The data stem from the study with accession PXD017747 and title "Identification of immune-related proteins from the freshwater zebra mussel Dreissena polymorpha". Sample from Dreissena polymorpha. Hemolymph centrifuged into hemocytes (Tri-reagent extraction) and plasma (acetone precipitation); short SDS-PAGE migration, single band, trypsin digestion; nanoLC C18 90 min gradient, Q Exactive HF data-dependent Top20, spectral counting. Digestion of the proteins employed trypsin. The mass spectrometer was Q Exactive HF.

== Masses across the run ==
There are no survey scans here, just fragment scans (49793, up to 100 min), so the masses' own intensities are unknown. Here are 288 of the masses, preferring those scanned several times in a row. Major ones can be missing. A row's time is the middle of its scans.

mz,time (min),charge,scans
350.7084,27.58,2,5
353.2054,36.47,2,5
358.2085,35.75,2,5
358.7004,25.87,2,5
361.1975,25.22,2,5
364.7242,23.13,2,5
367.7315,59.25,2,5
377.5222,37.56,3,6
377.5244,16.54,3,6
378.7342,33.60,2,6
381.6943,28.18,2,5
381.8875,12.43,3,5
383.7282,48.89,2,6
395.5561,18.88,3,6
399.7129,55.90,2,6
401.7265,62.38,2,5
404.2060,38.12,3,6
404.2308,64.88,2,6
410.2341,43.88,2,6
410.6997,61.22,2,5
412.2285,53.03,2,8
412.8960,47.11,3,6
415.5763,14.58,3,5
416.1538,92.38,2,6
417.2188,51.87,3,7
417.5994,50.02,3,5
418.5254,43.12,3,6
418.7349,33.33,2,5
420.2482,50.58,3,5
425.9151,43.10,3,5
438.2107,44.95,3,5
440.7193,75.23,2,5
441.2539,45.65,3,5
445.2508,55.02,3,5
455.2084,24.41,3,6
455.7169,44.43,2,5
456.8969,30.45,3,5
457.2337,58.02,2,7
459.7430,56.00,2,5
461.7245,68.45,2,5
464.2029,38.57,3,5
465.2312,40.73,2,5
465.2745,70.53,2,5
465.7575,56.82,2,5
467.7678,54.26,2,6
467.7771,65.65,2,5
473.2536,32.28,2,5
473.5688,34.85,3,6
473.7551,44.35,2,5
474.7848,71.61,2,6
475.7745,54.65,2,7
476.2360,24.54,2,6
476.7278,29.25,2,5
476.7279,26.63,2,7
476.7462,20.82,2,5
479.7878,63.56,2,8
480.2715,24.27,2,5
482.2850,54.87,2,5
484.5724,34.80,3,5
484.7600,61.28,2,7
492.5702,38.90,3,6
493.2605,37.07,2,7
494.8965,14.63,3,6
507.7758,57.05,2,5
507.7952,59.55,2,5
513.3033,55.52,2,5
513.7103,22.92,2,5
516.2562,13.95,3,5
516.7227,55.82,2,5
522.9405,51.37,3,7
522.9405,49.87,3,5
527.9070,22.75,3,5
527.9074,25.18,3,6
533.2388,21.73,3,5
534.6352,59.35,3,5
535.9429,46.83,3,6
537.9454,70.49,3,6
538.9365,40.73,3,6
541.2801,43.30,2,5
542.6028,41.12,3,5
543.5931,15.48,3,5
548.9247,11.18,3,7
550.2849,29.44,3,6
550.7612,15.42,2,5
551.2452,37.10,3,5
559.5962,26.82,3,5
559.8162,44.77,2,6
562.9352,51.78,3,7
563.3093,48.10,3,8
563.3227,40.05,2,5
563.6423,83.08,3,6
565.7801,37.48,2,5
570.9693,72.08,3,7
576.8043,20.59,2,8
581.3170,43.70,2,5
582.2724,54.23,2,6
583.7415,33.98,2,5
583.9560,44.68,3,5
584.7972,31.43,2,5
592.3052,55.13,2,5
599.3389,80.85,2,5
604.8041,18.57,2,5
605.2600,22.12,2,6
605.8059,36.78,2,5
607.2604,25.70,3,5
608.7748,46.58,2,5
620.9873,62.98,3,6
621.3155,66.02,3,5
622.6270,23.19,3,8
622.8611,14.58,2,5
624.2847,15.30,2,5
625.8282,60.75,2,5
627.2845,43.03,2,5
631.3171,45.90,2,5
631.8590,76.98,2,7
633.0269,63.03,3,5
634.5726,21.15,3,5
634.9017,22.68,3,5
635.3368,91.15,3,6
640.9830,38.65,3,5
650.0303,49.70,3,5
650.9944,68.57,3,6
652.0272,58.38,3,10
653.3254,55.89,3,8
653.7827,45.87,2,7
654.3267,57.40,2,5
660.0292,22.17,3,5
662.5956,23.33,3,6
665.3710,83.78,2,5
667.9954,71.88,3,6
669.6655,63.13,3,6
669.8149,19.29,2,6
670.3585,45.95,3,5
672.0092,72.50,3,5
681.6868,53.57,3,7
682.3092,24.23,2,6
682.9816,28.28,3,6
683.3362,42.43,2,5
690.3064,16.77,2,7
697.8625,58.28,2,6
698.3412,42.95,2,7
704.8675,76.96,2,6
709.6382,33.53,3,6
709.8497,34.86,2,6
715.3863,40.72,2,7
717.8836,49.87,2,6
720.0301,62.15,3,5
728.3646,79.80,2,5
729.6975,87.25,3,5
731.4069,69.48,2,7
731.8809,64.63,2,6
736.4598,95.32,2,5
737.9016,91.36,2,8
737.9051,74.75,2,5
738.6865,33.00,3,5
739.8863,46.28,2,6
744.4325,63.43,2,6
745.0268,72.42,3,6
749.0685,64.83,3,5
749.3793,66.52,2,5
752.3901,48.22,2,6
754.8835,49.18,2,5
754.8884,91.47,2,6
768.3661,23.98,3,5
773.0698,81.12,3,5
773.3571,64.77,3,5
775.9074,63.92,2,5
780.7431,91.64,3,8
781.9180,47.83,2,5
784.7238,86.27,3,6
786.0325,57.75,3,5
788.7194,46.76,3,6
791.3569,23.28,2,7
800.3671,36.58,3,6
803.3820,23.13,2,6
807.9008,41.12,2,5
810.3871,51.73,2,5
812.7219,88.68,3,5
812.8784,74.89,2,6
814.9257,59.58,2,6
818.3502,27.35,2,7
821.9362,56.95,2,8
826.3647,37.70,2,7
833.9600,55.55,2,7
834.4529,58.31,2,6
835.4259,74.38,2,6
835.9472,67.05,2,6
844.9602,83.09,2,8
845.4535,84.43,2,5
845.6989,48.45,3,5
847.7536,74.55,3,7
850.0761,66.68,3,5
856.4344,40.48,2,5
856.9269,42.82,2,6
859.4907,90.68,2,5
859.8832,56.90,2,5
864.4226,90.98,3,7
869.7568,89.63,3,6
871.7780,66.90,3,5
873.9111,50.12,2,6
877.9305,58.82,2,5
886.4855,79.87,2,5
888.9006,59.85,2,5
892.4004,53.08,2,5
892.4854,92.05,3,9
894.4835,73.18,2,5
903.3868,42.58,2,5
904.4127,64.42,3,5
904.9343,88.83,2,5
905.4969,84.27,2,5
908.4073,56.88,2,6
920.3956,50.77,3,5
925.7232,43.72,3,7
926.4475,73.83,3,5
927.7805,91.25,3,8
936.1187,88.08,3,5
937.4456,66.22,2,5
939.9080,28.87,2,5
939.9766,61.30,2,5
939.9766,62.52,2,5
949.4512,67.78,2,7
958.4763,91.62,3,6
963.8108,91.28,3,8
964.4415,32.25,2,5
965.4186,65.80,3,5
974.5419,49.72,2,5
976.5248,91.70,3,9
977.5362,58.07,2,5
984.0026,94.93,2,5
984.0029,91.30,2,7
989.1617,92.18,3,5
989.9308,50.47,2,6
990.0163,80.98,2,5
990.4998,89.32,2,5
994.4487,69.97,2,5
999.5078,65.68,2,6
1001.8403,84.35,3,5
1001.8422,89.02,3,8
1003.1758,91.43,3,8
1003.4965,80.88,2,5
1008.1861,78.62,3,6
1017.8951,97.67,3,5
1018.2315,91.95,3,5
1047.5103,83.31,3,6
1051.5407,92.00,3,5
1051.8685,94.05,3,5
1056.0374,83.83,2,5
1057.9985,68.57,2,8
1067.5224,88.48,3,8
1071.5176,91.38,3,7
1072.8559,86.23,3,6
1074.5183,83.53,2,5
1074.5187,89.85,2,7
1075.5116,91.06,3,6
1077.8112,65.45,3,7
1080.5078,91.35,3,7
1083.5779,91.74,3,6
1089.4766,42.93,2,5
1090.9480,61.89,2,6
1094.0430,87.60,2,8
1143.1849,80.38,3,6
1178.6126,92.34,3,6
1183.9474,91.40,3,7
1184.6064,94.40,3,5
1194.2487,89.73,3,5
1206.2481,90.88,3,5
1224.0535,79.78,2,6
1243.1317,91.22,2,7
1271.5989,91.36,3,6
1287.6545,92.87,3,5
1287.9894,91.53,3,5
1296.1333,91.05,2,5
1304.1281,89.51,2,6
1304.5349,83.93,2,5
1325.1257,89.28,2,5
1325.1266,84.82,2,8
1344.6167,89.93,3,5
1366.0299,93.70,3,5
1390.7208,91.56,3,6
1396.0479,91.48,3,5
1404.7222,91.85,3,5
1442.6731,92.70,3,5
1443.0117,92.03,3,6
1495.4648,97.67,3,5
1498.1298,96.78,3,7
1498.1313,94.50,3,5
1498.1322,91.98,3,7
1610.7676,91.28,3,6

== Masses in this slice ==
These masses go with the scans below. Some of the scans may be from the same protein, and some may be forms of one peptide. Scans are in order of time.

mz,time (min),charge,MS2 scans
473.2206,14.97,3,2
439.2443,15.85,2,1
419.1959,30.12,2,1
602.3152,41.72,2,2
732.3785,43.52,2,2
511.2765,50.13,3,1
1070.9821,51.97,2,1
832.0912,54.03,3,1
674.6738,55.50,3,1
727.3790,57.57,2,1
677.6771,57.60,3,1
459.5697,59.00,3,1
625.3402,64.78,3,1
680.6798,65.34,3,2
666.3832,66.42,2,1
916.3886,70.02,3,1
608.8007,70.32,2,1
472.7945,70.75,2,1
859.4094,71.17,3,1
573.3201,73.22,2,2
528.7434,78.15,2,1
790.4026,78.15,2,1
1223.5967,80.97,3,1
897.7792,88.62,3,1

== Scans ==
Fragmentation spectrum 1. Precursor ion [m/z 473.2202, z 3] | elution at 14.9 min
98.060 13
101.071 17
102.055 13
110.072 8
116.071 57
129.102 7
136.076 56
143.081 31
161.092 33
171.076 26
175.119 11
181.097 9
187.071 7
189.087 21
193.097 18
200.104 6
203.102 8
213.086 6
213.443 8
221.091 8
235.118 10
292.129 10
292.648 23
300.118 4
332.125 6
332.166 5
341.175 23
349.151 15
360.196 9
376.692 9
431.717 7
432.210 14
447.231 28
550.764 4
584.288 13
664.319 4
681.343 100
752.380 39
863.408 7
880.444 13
Putative peptide: STEGYQAPHSGQR
Est. probability: 0.99
Labelled peaks:
101.071,Q immonium
102.055,E immonium
110.072,H immonium
136.076,Y immonium
161.092,a2
171.076,b2-H2O
175.119,y1
187.071,int. EG
189.087,b2
193.097,int. GY-CO
200.104,int. QA
221.091,int. GY
235.118,int. PH
292.129,int. YQ
292.648,y5++
300.118,b3-H2O
332.166,y6-H2O++
341.175,y6++
349.151,int. GYQ
360.196,y3
376.692,y7++
431.717,y8-H2O++
432.210,y8-NH3++
447.231,y4
550.764,y10++
584.288,y5
664.319,y6-NH3
681.343,y6
752.380,y7
863.408,y8-NH3
880.444,y8

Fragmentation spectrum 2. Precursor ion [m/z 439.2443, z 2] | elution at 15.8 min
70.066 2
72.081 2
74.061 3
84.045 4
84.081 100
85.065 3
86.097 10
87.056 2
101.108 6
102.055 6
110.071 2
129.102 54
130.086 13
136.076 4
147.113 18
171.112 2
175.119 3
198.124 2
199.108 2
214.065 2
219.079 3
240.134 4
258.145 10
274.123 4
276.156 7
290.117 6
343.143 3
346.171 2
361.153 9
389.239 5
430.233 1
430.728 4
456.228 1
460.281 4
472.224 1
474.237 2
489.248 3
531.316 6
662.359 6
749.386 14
Putative peptide: KSC[Propionamide]LVEK
Est. probability: 0.45
Close rivals: KSC[Propionamide]VLEK, 0.15; C[Carbamidomethyl]KTVLEK, 0.10
Labelled peaks (best match):
72.081,V immonium
84.045,E-H2O immonium
84.081,K-NH3 immonium
86.097,L/I immonium
101.108,a1
102.055,E immonium
129.102,y1-H2O
130.086,y1-NH3
147.113,y1
198.124,b2-H2O
199.108,b2-NH3
258.145,y2-H2O
276.156,y2
430.233,precursor-H2O++
430.728,precursor-NH3++
474.237,int. SC[Propionamide]LV
662.359,y5
749.386,y6

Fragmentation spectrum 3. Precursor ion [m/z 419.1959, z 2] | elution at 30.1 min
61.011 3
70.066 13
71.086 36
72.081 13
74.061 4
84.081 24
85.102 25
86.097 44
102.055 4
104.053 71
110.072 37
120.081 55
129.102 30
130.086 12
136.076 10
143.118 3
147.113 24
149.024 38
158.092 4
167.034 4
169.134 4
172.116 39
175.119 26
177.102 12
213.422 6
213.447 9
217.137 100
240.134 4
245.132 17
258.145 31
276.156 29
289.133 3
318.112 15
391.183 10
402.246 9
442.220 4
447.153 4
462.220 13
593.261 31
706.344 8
Putative peptide: MLMADEK
Est. probability: 0.98
Labelled peaks:
84.081,K-NH3 immonium
86.097,L/I immonium
102.055,E immonium
104.053,M immonium
129.102,y1-H2O
130.086,y1-NH3
147.113,y1
217.137,a2
245.132,b2
258.145,y2-H2O
276.156,y2
318.112,int. MAD
391.183,y3
447.153,int. MADE
462.220,y4
593.261,y5
706.344,y6

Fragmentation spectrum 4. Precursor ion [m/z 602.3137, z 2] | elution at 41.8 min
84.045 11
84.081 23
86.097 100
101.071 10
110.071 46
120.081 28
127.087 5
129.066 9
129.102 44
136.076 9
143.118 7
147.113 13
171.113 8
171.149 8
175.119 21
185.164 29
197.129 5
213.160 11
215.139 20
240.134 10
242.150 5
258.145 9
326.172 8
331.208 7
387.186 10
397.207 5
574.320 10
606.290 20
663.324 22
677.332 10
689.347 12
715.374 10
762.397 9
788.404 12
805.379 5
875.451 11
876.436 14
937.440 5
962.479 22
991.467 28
Putative peptide: VIDNVC[Carbamidomethyl]AAVSR
Est. probability: 0.85
Labelled peaks:
86.097,L/I immonium
175.119,y1
185.164,a2
213.160,b2
240.134,int. AVS-H2O
242.150,int. AAV
258.145,int. AVS
663.324,y6
762.397,y7
876.436,y8
991.467,y9

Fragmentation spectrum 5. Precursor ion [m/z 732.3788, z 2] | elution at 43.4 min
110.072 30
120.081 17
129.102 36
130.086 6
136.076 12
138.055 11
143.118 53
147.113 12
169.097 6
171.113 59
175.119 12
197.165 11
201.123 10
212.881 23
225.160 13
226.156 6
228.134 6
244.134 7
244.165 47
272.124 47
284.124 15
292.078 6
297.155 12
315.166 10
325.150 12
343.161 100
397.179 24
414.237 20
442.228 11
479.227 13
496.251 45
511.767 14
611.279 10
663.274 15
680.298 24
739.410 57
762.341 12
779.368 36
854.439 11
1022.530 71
Putative peptide: AVGDVPADPNNAVPK
Est. probability: 0.99
Labelled peaks:
129.102,y1-H2O
130.086,y1-NH3
143.118,a2
147.113,y1
169.097,int. PA
171.113,b2
226.156,y2-H2O
228.134,b3
244.165,y2
272.124,int. VGD
284.124,int. PAD
315.166,a4
325.150,b4-H2O
343.161,b4
414.237,a5
442.228,b5
496.251,int. PNNAV
511.767,y10++
739.410,y7
854.439,y8
1022.530,y10

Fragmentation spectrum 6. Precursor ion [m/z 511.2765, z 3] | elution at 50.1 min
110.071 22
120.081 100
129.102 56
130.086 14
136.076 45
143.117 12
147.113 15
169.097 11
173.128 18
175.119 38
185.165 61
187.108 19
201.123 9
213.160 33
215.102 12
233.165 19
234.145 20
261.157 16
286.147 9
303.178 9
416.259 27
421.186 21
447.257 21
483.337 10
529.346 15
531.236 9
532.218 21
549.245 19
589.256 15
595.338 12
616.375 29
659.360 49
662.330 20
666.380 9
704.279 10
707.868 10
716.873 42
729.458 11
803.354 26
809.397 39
Putative peptide: VDTTRDDISLLQR
Est. probability: 0.99
Labelled peaks:
175.119,y1
187.108,a2
215.102,b2
286.147,y2-NH3
303.178,y2
416.259,y3
529.346,y4
616.375,y5
659.360,y11++
707.868,y12-H2O++
716.873,y12++
729.458,y6
803.354,b7

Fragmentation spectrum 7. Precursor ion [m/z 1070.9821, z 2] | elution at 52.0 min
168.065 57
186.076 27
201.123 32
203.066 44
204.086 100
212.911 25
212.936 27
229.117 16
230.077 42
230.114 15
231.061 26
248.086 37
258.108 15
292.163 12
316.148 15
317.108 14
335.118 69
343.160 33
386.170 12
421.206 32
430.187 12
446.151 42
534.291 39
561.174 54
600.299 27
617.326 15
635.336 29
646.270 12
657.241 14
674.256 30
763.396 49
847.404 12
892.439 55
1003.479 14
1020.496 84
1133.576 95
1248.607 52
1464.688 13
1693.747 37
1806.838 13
Putative peptide: KYELTQEQIDSENDISDN
Est. probability: 0.99
Labelled peaks:
201.123,int. IS
203.066,int. DS
229.117,int. ID
230.077,y2-H2O
230.114,int. TQ
231.061,y2-NH3
248.086,y2
258.108,int. QE
292.163,b2
316.148,int. IDS
317.108,y3-H2O
335.118,y3
343.160,int. NDI
421.206,b3
430.187,y4-H2O
446.151,int. DSEN
534.291,b4
617.326,b5-H2O
635.336,b5
763.396,b6
892.439,b7
1003.479,b8-NH3
1020.496,b8
1133.576,b9
1248.607,b10
1464.688,b12
1693.747,b14
1806.838,b15

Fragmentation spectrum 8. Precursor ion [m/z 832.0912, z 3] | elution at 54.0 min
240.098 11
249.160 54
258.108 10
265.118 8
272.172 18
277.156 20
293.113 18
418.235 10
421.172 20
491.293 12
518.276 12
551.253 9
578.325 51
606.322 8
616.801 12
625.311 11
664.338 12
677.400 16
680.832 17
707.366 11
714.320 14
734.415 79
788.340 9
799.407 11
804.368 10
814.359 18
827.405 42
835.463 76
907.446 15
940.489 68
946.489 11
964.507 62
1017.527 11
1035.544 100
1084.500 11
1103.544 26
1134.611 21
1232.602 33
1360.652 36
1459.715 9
Putative peptide: YLEGNHLIYEQVAETGVSSTRK
Est. probability: 0.99
Labelled peaks:
240.098,int. EQ-H2O
249.160,a2
258.108,int. EQ
265.118,int. YE-CO
277.156,b2
293.113,int. YE
418.235,y8++
421.172,int. YEQ
491.293,y4
518.276,y10++
578.325,y5
616.801,b10++
677.400,y6
680.832,b11++
714.320,b6
734.415,y7
799.407,a7
827.405,b7
835.463,y8
940.489,b8
946.489,y9-H2O
964.507,y9
1017.527,y10-H2O
1035.544,y10
1103.544,b9
1134.611,y11
1232.602,b10
1360.652,b11
1459.715,b12

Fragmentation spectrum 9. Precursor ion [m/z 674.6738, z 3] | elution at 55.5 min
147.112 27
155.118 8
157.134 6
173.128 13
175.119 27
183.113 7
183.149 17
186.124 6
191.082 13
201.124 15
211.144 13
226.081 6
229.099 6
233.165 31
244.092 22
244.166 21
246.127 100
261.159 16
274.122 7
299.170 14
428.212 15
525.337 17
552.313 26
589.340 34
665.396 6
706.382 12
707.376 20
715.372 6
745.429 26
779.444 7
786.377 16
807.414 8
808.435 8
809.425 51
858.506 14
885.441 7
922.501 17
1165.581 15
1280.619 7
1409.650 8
Putative peptide: C[Carbamidomethyl]LPLKEDQEENITIYR selected as M+1
Est. probability: 0.99
Labelled peaks:
175.119,y1
246.127,a2
274.122,b2
552.313,y4
665.396,y5
779.444,y6
1165.581,y9
1280.619,y10
1409.650,y11

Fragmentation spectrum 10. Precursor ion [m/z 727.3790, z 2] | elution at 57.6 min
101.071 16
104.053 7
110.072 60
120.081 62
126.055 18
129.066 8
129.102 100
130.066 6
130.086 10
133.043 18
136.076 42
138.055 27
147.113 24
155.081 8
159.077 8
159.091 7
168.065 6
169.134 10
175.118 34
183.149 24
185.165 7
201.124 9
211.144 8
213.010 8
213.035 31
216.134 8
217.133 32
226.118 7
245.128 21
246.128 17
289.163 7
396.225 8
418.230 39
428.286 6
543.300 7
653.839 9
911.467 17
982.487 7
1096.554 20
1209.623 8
Putative peptide: FPLNAMFSKPSSK
Est. probability: 0.99
Labelled peaks:
104.053,M immonium
120.081,F immonium
129.102,y1-H2O
130.086,y1-NH3
147.113,y1
216.134,y2-H2O
217.133,a2
245.128,b2
396.225,int. PLNA
418.230,y4
543.300,b5
653.839,y12++
911.467,y8
982.487,y9
1096.554,y10
1209.623,y11

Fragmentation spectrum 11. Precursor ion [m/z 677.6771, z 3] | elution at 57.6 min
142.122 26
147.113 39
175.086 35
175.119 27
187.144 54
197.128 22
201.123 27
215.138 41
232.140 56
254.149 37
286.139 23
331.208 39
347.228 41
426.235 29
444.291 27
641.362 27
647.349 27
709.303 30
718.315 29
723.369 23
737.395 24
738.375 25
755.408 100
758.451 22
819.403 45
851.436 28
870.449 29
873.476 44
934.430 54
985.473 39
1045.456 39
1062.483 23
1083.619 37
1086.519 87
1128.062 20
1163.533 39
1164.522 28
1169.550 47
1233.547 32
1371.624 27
Putative peptide: NSKPTLNITQDGDNWSLK
Est. probability: 0.99
Labelled peaks:
147.113,y1
347.228,y3
426.235,b8-NH3++
641.362,b6
647.349,y5
737.395,b7-H2O
738.375,b7-NH3
755.408,b7
819.403,y7
851.436,y15++
934.430,y8
1045.456,y9-NH3
1062.483,y9
1163.533,y10

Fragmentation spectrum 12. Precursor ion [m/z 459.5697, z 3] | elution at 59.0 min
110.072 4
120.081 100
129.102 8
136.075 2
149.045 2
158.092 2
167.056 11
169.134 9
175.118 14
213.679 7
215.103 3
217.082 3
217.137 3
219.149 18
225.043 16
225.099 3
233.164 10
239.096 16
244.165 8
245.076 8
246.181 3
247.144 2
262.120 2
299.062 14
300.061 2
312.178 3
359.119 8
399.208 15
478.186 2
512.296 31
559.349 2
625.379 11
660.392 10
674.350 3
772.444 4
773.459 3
Putative peptide: FVDENFILSHR
Est. probability: 0.99
Labelled peaks:
110.072,H immonium
120.081,F immonium
158.092,y1-NH3
175.118,y1
215.103,int. VD
217.082,int. DE-CO
219.149,a2
225.099,int. SH
245.076,int. DE
247.144,b2
262.120,int. NF
312.178,y2
359.119,int. DEN
399.208,y3
512.296,y4
625.379,y5
772.444,y6

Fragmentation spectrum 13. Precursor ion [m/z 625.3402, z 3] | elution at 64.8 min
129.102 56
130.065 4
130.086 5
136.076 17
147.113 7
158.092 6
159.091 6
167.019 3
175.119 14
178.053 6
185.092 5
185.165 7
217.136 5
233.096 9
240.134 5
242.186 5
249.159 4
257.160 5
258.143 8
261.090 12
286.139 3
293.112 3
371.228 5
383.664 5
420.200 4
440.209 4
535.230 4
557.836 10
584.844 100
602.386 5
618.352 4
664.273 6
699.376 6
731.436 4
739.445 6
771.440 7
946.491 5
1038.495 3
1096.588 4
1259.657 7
Putative peptide: LKEMIYEEVHTLIQK
Est. probability: 0.99
Labelled peaks:
129.102,y1-H2O
130.086,y1-NH3
136.076,Y immonium
147.113,y1
242.186,b2
257.160,y2-H2O
258.143,y2-NH3
371.228,b3
602.386,y5
739.445,y6
1096.588,y9
1259.657,y10

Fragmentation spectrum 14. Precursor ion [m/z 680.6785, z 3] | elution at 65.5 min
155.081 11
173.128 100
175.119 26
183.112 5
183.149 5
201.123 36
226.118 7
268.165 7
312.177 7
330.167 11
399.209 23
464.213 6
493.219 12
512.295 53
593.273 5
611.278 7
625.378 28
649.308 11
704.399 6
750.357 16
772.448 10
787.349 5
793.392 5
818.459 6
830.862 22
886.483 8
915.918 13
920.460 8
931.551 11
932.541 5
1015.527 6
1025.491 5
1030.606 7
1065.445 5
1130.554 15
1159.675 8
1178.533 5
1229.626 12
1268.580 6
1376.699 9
Compared with scan 12, the neutral mass is about 663.33 Da heavier. Shared peaks include scan 12's y1, y2, y3, y4, y5 and y6.
Putative peptide: SIYGDKFVDENFILSHR
Est. probability: 0.99
Labelled peaks:
173.128,a2
175.119,y1
183.112,b2-H2O
201.123,b2
312.177,y2
399.209,y3
464.213,int. YGDK
512.295,y4
625.378,y5
772.448,y6
793.392,b7-H2O
886.483,y7
920.460,y15++
1015.527,y8
1025.491,b9
1130.554,y9
1229.626,y10
1268.580,b11
1376.699,y11

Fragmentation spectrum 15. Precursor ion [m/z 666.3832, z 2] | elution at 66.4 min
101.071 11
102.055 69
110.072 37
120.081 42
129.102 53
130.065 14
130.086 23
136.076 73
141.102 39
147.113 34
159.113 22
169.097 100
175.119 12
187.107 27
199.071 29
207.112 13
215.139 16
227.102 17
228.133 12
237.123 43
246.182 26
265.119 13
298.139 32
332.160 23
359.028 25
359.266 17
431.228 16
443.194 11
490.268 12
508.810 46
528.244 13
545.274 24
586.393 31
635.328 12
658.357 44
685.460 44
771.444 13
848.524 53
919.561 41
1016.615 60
Putative peptide: VSEPAYVNIIVK
Est. probability: 0.99
Labelled peaks:
102.055,E immonium
129.102,y1-H2O
130.086,y1-NH3
136.076,Y immonium
147.113,y1
159.113,a2
169.097,b2-H2O
187.107,b2
227.102,int. EP
228.133,int. NI
246.182,y2
298.139,b3-H2O
332.160,int. PAY
359.266,y3
431.228,int. PAYV
490.268,int. YVNI
508.810,y9++
545.274,int. PAYVN
586.393,y5
658.357,int. PAYVNI
685.460,y6
848.524,y7
919.561,y8
1016.615,y9

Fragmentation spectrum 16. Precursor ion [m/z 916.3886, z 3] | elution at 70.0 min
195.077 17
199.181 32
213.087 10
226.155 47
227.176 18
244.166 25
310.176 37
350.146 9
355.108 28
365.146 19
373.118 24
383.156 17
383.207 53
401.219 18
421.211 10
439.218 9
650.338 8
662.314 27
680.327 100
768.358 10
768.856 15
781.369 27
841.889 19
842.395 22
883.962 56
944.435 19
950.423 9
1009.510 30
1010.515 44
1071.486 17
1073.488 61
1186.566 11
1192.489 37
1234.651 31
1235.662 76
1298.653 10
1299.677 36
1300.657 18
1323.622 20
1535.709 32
Putative peptide: ETC[Carbamidomethyl]TNGWTDFPDHIEYTPGSEYK
Est. probability: 0.99
Labelled peaks:
213.087,b2-H2O
310.176,y2
350.146,int. PDH
373.118,b3-H2O
421.211,y3-H2O
439.218,y3
662.314,y11++
680.327,y6
768.358,y13++
768.856,y13++ iso1
781.369,y7
841.889,y14++
842.395,y14++ iso1
944.435,y8
1071.486,y18++
1073.488,y9
1186.566,y10
1323.622,y11
1535.709,y13

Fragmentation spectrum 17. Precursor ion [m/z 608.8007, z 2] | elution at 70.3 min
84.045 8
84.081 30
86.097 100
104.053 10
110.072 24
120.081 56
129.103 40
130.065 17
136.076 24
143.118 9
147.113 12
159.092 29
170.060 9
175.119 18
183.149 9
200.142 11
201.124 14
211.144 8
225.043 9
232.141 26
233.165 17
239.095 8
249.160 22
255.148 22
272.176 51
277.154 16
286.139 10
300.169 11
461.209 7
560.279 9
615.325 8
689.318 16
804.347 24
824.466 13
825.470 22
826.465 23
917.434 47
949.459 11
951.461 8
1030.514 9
Putative peptide: WLLDEVNDGR
Est. probability: 0.99
Labelled peaks:
84.045,E-H2O immonium
86.097,L/I immonium
159.092,W immonium
175.119,y1
232.141,y2
272.176,a2
300.169,b2
461.209,y4
560.279,y5
689.318,y6
804.347,y7
917.434,y8
1030.514,y9

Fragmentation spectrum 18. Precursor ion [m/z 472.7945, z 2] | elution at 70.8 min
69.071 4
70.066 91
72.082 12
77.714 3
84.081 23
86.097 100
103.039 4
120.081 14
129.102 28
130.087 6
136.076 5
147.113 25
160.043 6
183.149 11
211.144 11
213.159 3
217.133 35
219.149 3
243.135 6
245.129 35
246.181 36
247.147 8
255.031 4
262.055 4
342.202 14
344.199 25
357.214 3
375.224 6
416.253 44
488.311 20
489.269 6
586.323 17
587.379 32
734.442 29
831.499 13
Putative peptide: IPFVIEVK
Est. probability: 0.99
Labelled peaks:
70.066,P immonium
72.082,V immonium
84.081,K-NH3 immonium
86.097,L/I immonium
120.081,F immonium
129.102,y1-H2O
130.087,y1-NH3
147.113,y1
183.149,a2
211.144,b2
213.159,int. VI
217.133,int. PF-CO
243.135,int. IE
245.129,int. PF
246.181,y2
342.202,int. VIE
344.199,int. PFV
357.214,y3-H2O
375.224,y3
416.253,y7++
488.311,y4
489.269,int. FVIE
586.323,int. PFVIE
587.379,y5
734.442,y6
831.499,y7

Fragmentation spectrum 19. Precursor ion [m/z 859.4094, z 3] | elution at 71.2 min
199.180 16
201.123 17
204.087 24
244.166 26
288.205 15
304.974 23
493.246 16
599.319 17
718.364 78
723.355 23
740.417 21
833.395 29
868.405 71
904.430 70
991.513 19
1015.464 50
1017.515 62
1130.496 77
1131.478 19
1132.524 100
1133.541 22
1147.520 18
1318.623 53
Putative peptide: NRWGIIC[Carbamidomethyl]DDKWDIADANVVC[Carbamidomethyl]R
Est. probability: 0.90
Labelled peaks:
718.364,y6
740.417,b6
833.395,y7
904.430,y8
1015.464,b8
1017.515,y9
1130.496,b9
1132.524,y10
1318.623,y11

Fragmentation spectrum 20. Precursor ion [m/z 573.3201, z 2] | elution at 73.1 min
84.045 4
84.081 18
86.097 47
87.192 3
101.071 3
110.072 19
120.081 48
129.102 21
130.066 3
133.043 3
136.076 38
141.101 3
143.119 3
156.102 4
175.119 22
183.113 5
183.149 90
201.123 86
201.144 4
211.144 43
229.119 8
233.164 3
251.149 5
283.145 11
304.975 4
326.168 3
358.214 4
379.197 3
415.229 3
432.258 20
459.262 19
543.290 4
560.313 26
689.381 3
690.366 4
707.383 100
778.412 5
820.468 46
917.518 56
Putative peptide: DIPLFQGTVR
Est. probability: 0.99
Labelled peaks:
84.045,Q-NH3 immonium
86.097,L/I immonium
101.071,Q immonium
120.081,F immonium
175.119,y1
183.149,int. IP-CO
201.123,a2
211.144,int. IP
229.119,b2
326.168,b3
358.214,int. PLF
415.229,y4-NH3
432.258,y4
459.262,y8++
543.290,y5-NH3
560.313,y5
689.381,y6-H2O
690.366,y6-NH3
707.383,y6
820.468,y7
917.518,y8

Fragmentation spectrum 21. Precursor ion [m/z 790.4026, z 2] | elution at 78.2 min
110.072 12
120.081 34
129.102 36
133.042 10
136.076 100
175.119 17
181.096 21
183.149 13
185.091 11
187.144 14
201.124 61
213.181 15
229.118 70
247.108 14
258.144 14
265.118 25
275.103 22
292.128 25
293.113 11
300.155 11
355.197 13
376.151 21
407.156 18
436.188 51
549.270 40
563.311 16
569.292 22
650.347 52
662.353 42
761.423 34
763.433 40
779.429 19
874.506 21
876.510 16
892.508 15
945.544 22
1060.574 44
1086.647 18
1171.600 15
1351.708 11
Putative peptide: VEYQDALVLLC[Carbamidomethyl]EK
Est. probability: 0.99
Labelled peaks:
129.102,y1-H2O
133.042,C(cam) immonium
136.076,Y immonium
201.124,a2
229.118,b2
258.144,y2-H2O
265.118,int. EY-CO
275.103,int. EY-H2O
292.128,int. YQ
293.113,int. EY
300.155,int. DAL
407.156,int. YQD
436.188,y3
549.270,y4
662.353,y5
761.423,y6
874.506,y7
945.544,y8
1060.574,y9
1171.600,y10-NH3

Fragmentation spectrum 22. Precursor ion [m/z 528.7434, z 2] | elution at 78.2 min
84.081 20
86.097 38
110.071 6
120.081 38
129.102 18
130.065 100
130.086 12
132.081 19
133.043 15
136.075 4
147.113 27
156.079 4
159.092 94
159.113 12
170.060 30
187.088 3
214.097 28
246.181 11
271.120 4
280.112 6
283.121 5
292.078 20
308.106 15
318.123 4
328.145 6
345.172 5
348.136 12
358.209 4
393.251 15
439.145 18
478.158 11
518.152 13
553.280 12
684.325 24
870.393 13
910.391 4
Putative peptide: WWMC[Carbamidomethyl]FVK
Est. probability: 0.99
Labelled peaks:
84.081,K-NH3 immonium
120.081,F immonium
129.102,y1-H2O
130.086,y1-NH3
133.043,C(cam) immonium
147.113,y1
159.092,W immonium
246.181,y2
345.172,a2
393.251,y3
439.145,int. MC[Carbamidomethyl]F
478.158,int. WMC[Carbamidomethyl]
553.280,y4
684.325,y5
870.393,y6
910.391,b6

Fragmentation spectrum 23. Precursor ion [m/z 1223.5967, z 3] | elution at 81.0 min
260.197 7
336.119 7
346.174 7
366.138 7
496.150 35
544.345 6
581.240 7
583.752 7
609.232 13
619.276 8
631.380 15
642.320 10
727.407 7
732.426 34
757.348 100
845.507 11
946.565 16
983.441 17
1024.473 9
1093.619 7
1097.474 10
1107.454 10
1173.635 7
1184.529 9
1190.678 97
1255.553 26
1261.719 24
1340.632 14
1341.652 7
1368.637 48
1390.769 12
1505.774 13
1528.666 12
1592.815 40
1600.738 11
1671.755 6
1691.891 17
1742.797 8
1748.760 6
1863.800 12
Putative peptide: AIDRDADPENSAIC[Carbamidomethyl]GYDIVSDEAPFTITSNGIIK selected as M+1
Est. probability: 0.90
Labelled peaks:
260.197,y2
336.119,int. GYD
346.174,int. PFT
496.150,int. C[Carbamidomethyl]GYD
544.345,y5
583.752,b11-H2O++
619.276,b12-H2O++
631.380,y6
642.320,b6
732.426,y7
757.348,b7
845.507,y8
946.565,y9
983.441,b9
1093.619,y10
1097.474,b10
1173.635,y11-NH3
1184.529,b11
1190.678,y11
1255.553,b12
1261.719,y12
1368.637,b13
1390.769,y13
1505.774,y14
1528.666,b14
1592.815,y15
1691.891,y16
1748.760,b16
1863.800,b17

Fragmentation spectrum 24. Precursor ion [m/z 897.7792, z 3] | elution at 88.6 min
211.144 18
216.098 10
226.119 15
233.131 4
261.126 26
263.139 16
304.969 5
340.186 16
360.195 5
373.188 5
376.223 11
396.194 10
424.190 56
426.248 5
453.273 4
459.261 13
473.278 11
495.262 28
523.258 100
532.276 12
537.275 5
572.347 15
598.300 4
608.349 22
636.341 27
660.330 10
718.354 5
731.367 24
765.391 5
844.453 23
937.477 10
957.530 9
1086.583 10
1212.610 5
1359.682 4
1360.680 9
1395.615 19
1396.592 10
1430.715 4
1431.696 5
Putative peptide: NKFDLFGDEDVDPLEIIAQAENAK
Est. probability: 0.90
Labelled peaks:
226.119,b2-NH3
340.186,int. PLE
373.188,b3-NH3
453.273,int. PLEI
523.258,int. FDLF
532.276,y5
660.330,y6
731.367,y7
765.391,b6
844.453,y8
957.530,y9
1086.583,y10
1395.615,b12

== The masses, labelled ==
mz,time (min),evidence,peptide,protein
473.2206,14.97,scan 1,STEGYQAPHSGQR,SRCR domain-containing protein (A0A9D4LT44)
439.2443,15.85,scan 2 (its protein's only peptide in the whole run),KSC[Propionamide]LVEK (only a guess),"Uncharacterized protein (A0A9D4CXD3), if the peptide is right (rests on one peptide)"
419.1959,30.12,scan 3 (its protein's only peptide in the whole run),MLMADEK,"Sushi, von Willebrand factor type A, EGF and pentraxin domain-containing protein 1 (A0A9D3Y9H7) (rests on one peptide)"
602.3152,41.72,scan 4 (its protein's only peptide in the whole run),VIDNVC[Carbamidomethyl]AAVSR,IPO4/5-like TPR repeats domain-containing protein (A0A9D4DXE8) (rests on one peptide)
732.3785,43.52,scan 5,AVGDVPADPNNAVPK,Peptidyl-prolyl cis-trans isomerase (A0A9D4KH20)
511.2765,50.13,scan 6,VDTTRDDISLLQR,Fibrinogen C-terminal domain-containing protein (A0A9D4IGM4)
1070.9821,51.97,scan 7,KYELTQEQIDSENDISDN,Peptidyl-prolyl cis-trans isomerase (A0A9D4KH20)
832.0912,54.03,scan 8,YLEGNHLIYEQVAETGVSSTRK,Uncharacterized protein (A0A9D3Y3I4)
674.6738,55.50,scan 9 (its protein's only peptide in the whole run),C[Carbamidomethyl]LPLKEDQEENITIYR selected as M+1,IPO4/5-like TPR repeats domain-containing protein (A0A9D4DXE8) (rests on one peptide)
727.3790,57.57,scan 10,FPLNAMFSKPSSK,Actin-related protein 2/3 complex subunit 3 (A0A9D4MYH8)
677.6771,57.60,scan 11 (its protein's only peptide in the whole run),NSKPTLNITQDGDNWSLK,Uncharacterized protein (A0A9D4MH89) (rests on one peptide)
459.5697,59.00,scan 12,FVDENFILSHR,Peptidyl-prolyl cis-trans isomerase (A0A9D4KH20)
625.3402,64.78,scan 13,LKEMIYEEVHTLIQK,Mitogen-activated protein kinase (A0A9D4MWR7)
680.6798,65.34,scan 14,SIYGDKFVDENFILSHR,Peptidyl-prolyl cis-trans isomerase (A0A9D4KH20)
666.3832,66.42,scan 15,VSEPAYVNIIVK,Cadherin domain-containing protein (A0A9D4D9H9)
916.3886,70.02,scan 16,ETC[Carbamidomethyl]TNGWTDFPDHIEYTPGSEYK,Cadherin domain-containing protein (A0A9D4D9H9)
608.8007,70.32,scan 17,WLLDEVNDGR,Cadherin domain-containing protein (A0A9D4D9H9)
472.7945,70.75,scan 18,IPFVIEVK,Cadherin domain-containing protein (A0A9D4D9H9)
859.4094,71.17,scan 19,NRWGIIC[Carbamidomethyl]DDKWDIADANVVC[Carbamidomethyl]R,SRCR domain-containing protein (A0A9D4LT44)
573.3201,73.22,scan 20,DIPLFQGTVR,Cadherin domain-containing protein (A0A9D4D9H9)
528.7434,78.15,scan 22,WWMC[Carbamidomethyl]FVK,Actin-related protein 2/3 complex subunit 3 (A0A9D4MYH8)
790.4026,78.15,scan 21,VEYQDALVLLC[Carbamidomethyl]EK,Heat shock protein 60 (A0A9D4HIY9)
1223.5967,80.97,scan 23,AIDRDADPENSAIC[Carbamidomethyl]GYDIVSDEAPFTITSNGIIK selected as M+1,Cadherin domain-containing protein (A0A9D4D9H9)
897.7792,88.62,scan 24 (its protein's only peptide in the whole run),NKFDLFGDEDVDPLEIIAQAENAK,Hyaluronan/mRNA-binding protein domain-containing protein (A0A9D4R0C1) (rests on one peptide)

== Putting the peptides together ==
- Scans 1 and 19: 2 peptides of SRCR domain-containing protein (DPMN_026700, A0A9D4LT44). These scans cover residues 31-43 and 65-85 of its 371 residues.
- Scans 4 and 9: 2 peptides of IPO4/5-like TPR repeats domain-containing protein (DPMN_170487, A0A9D4DXE8). These scans cover residues 864-874 and 895-910 of its 997 residues.
- Scans 5, 7, 12 and 14: 4 peptides of Peptidyl-prolyl cis-trans isomerase (DPMN_112725, A0A9D4KH20). These scans cover residues 108-124, 172-186 and 202-219 of its 219 residues.
- Scans 10 and 22: 2 peptides of Actin-related protein 2/3 complex subunit 3 (DPMN_010265, A0A9D4MYH8). These scans cover residues 110-122 and 158-164 of its 177 residues.
- Scans 15, 16, 17, 18, 20 and 23: 6 peptides of Cadherin domain-containing protein (DPMN_047793, A0A9D4D9H9). These scans cover residues 39-48, 86-93, 178-211, 237-271 and 456-465 of its 581 residues.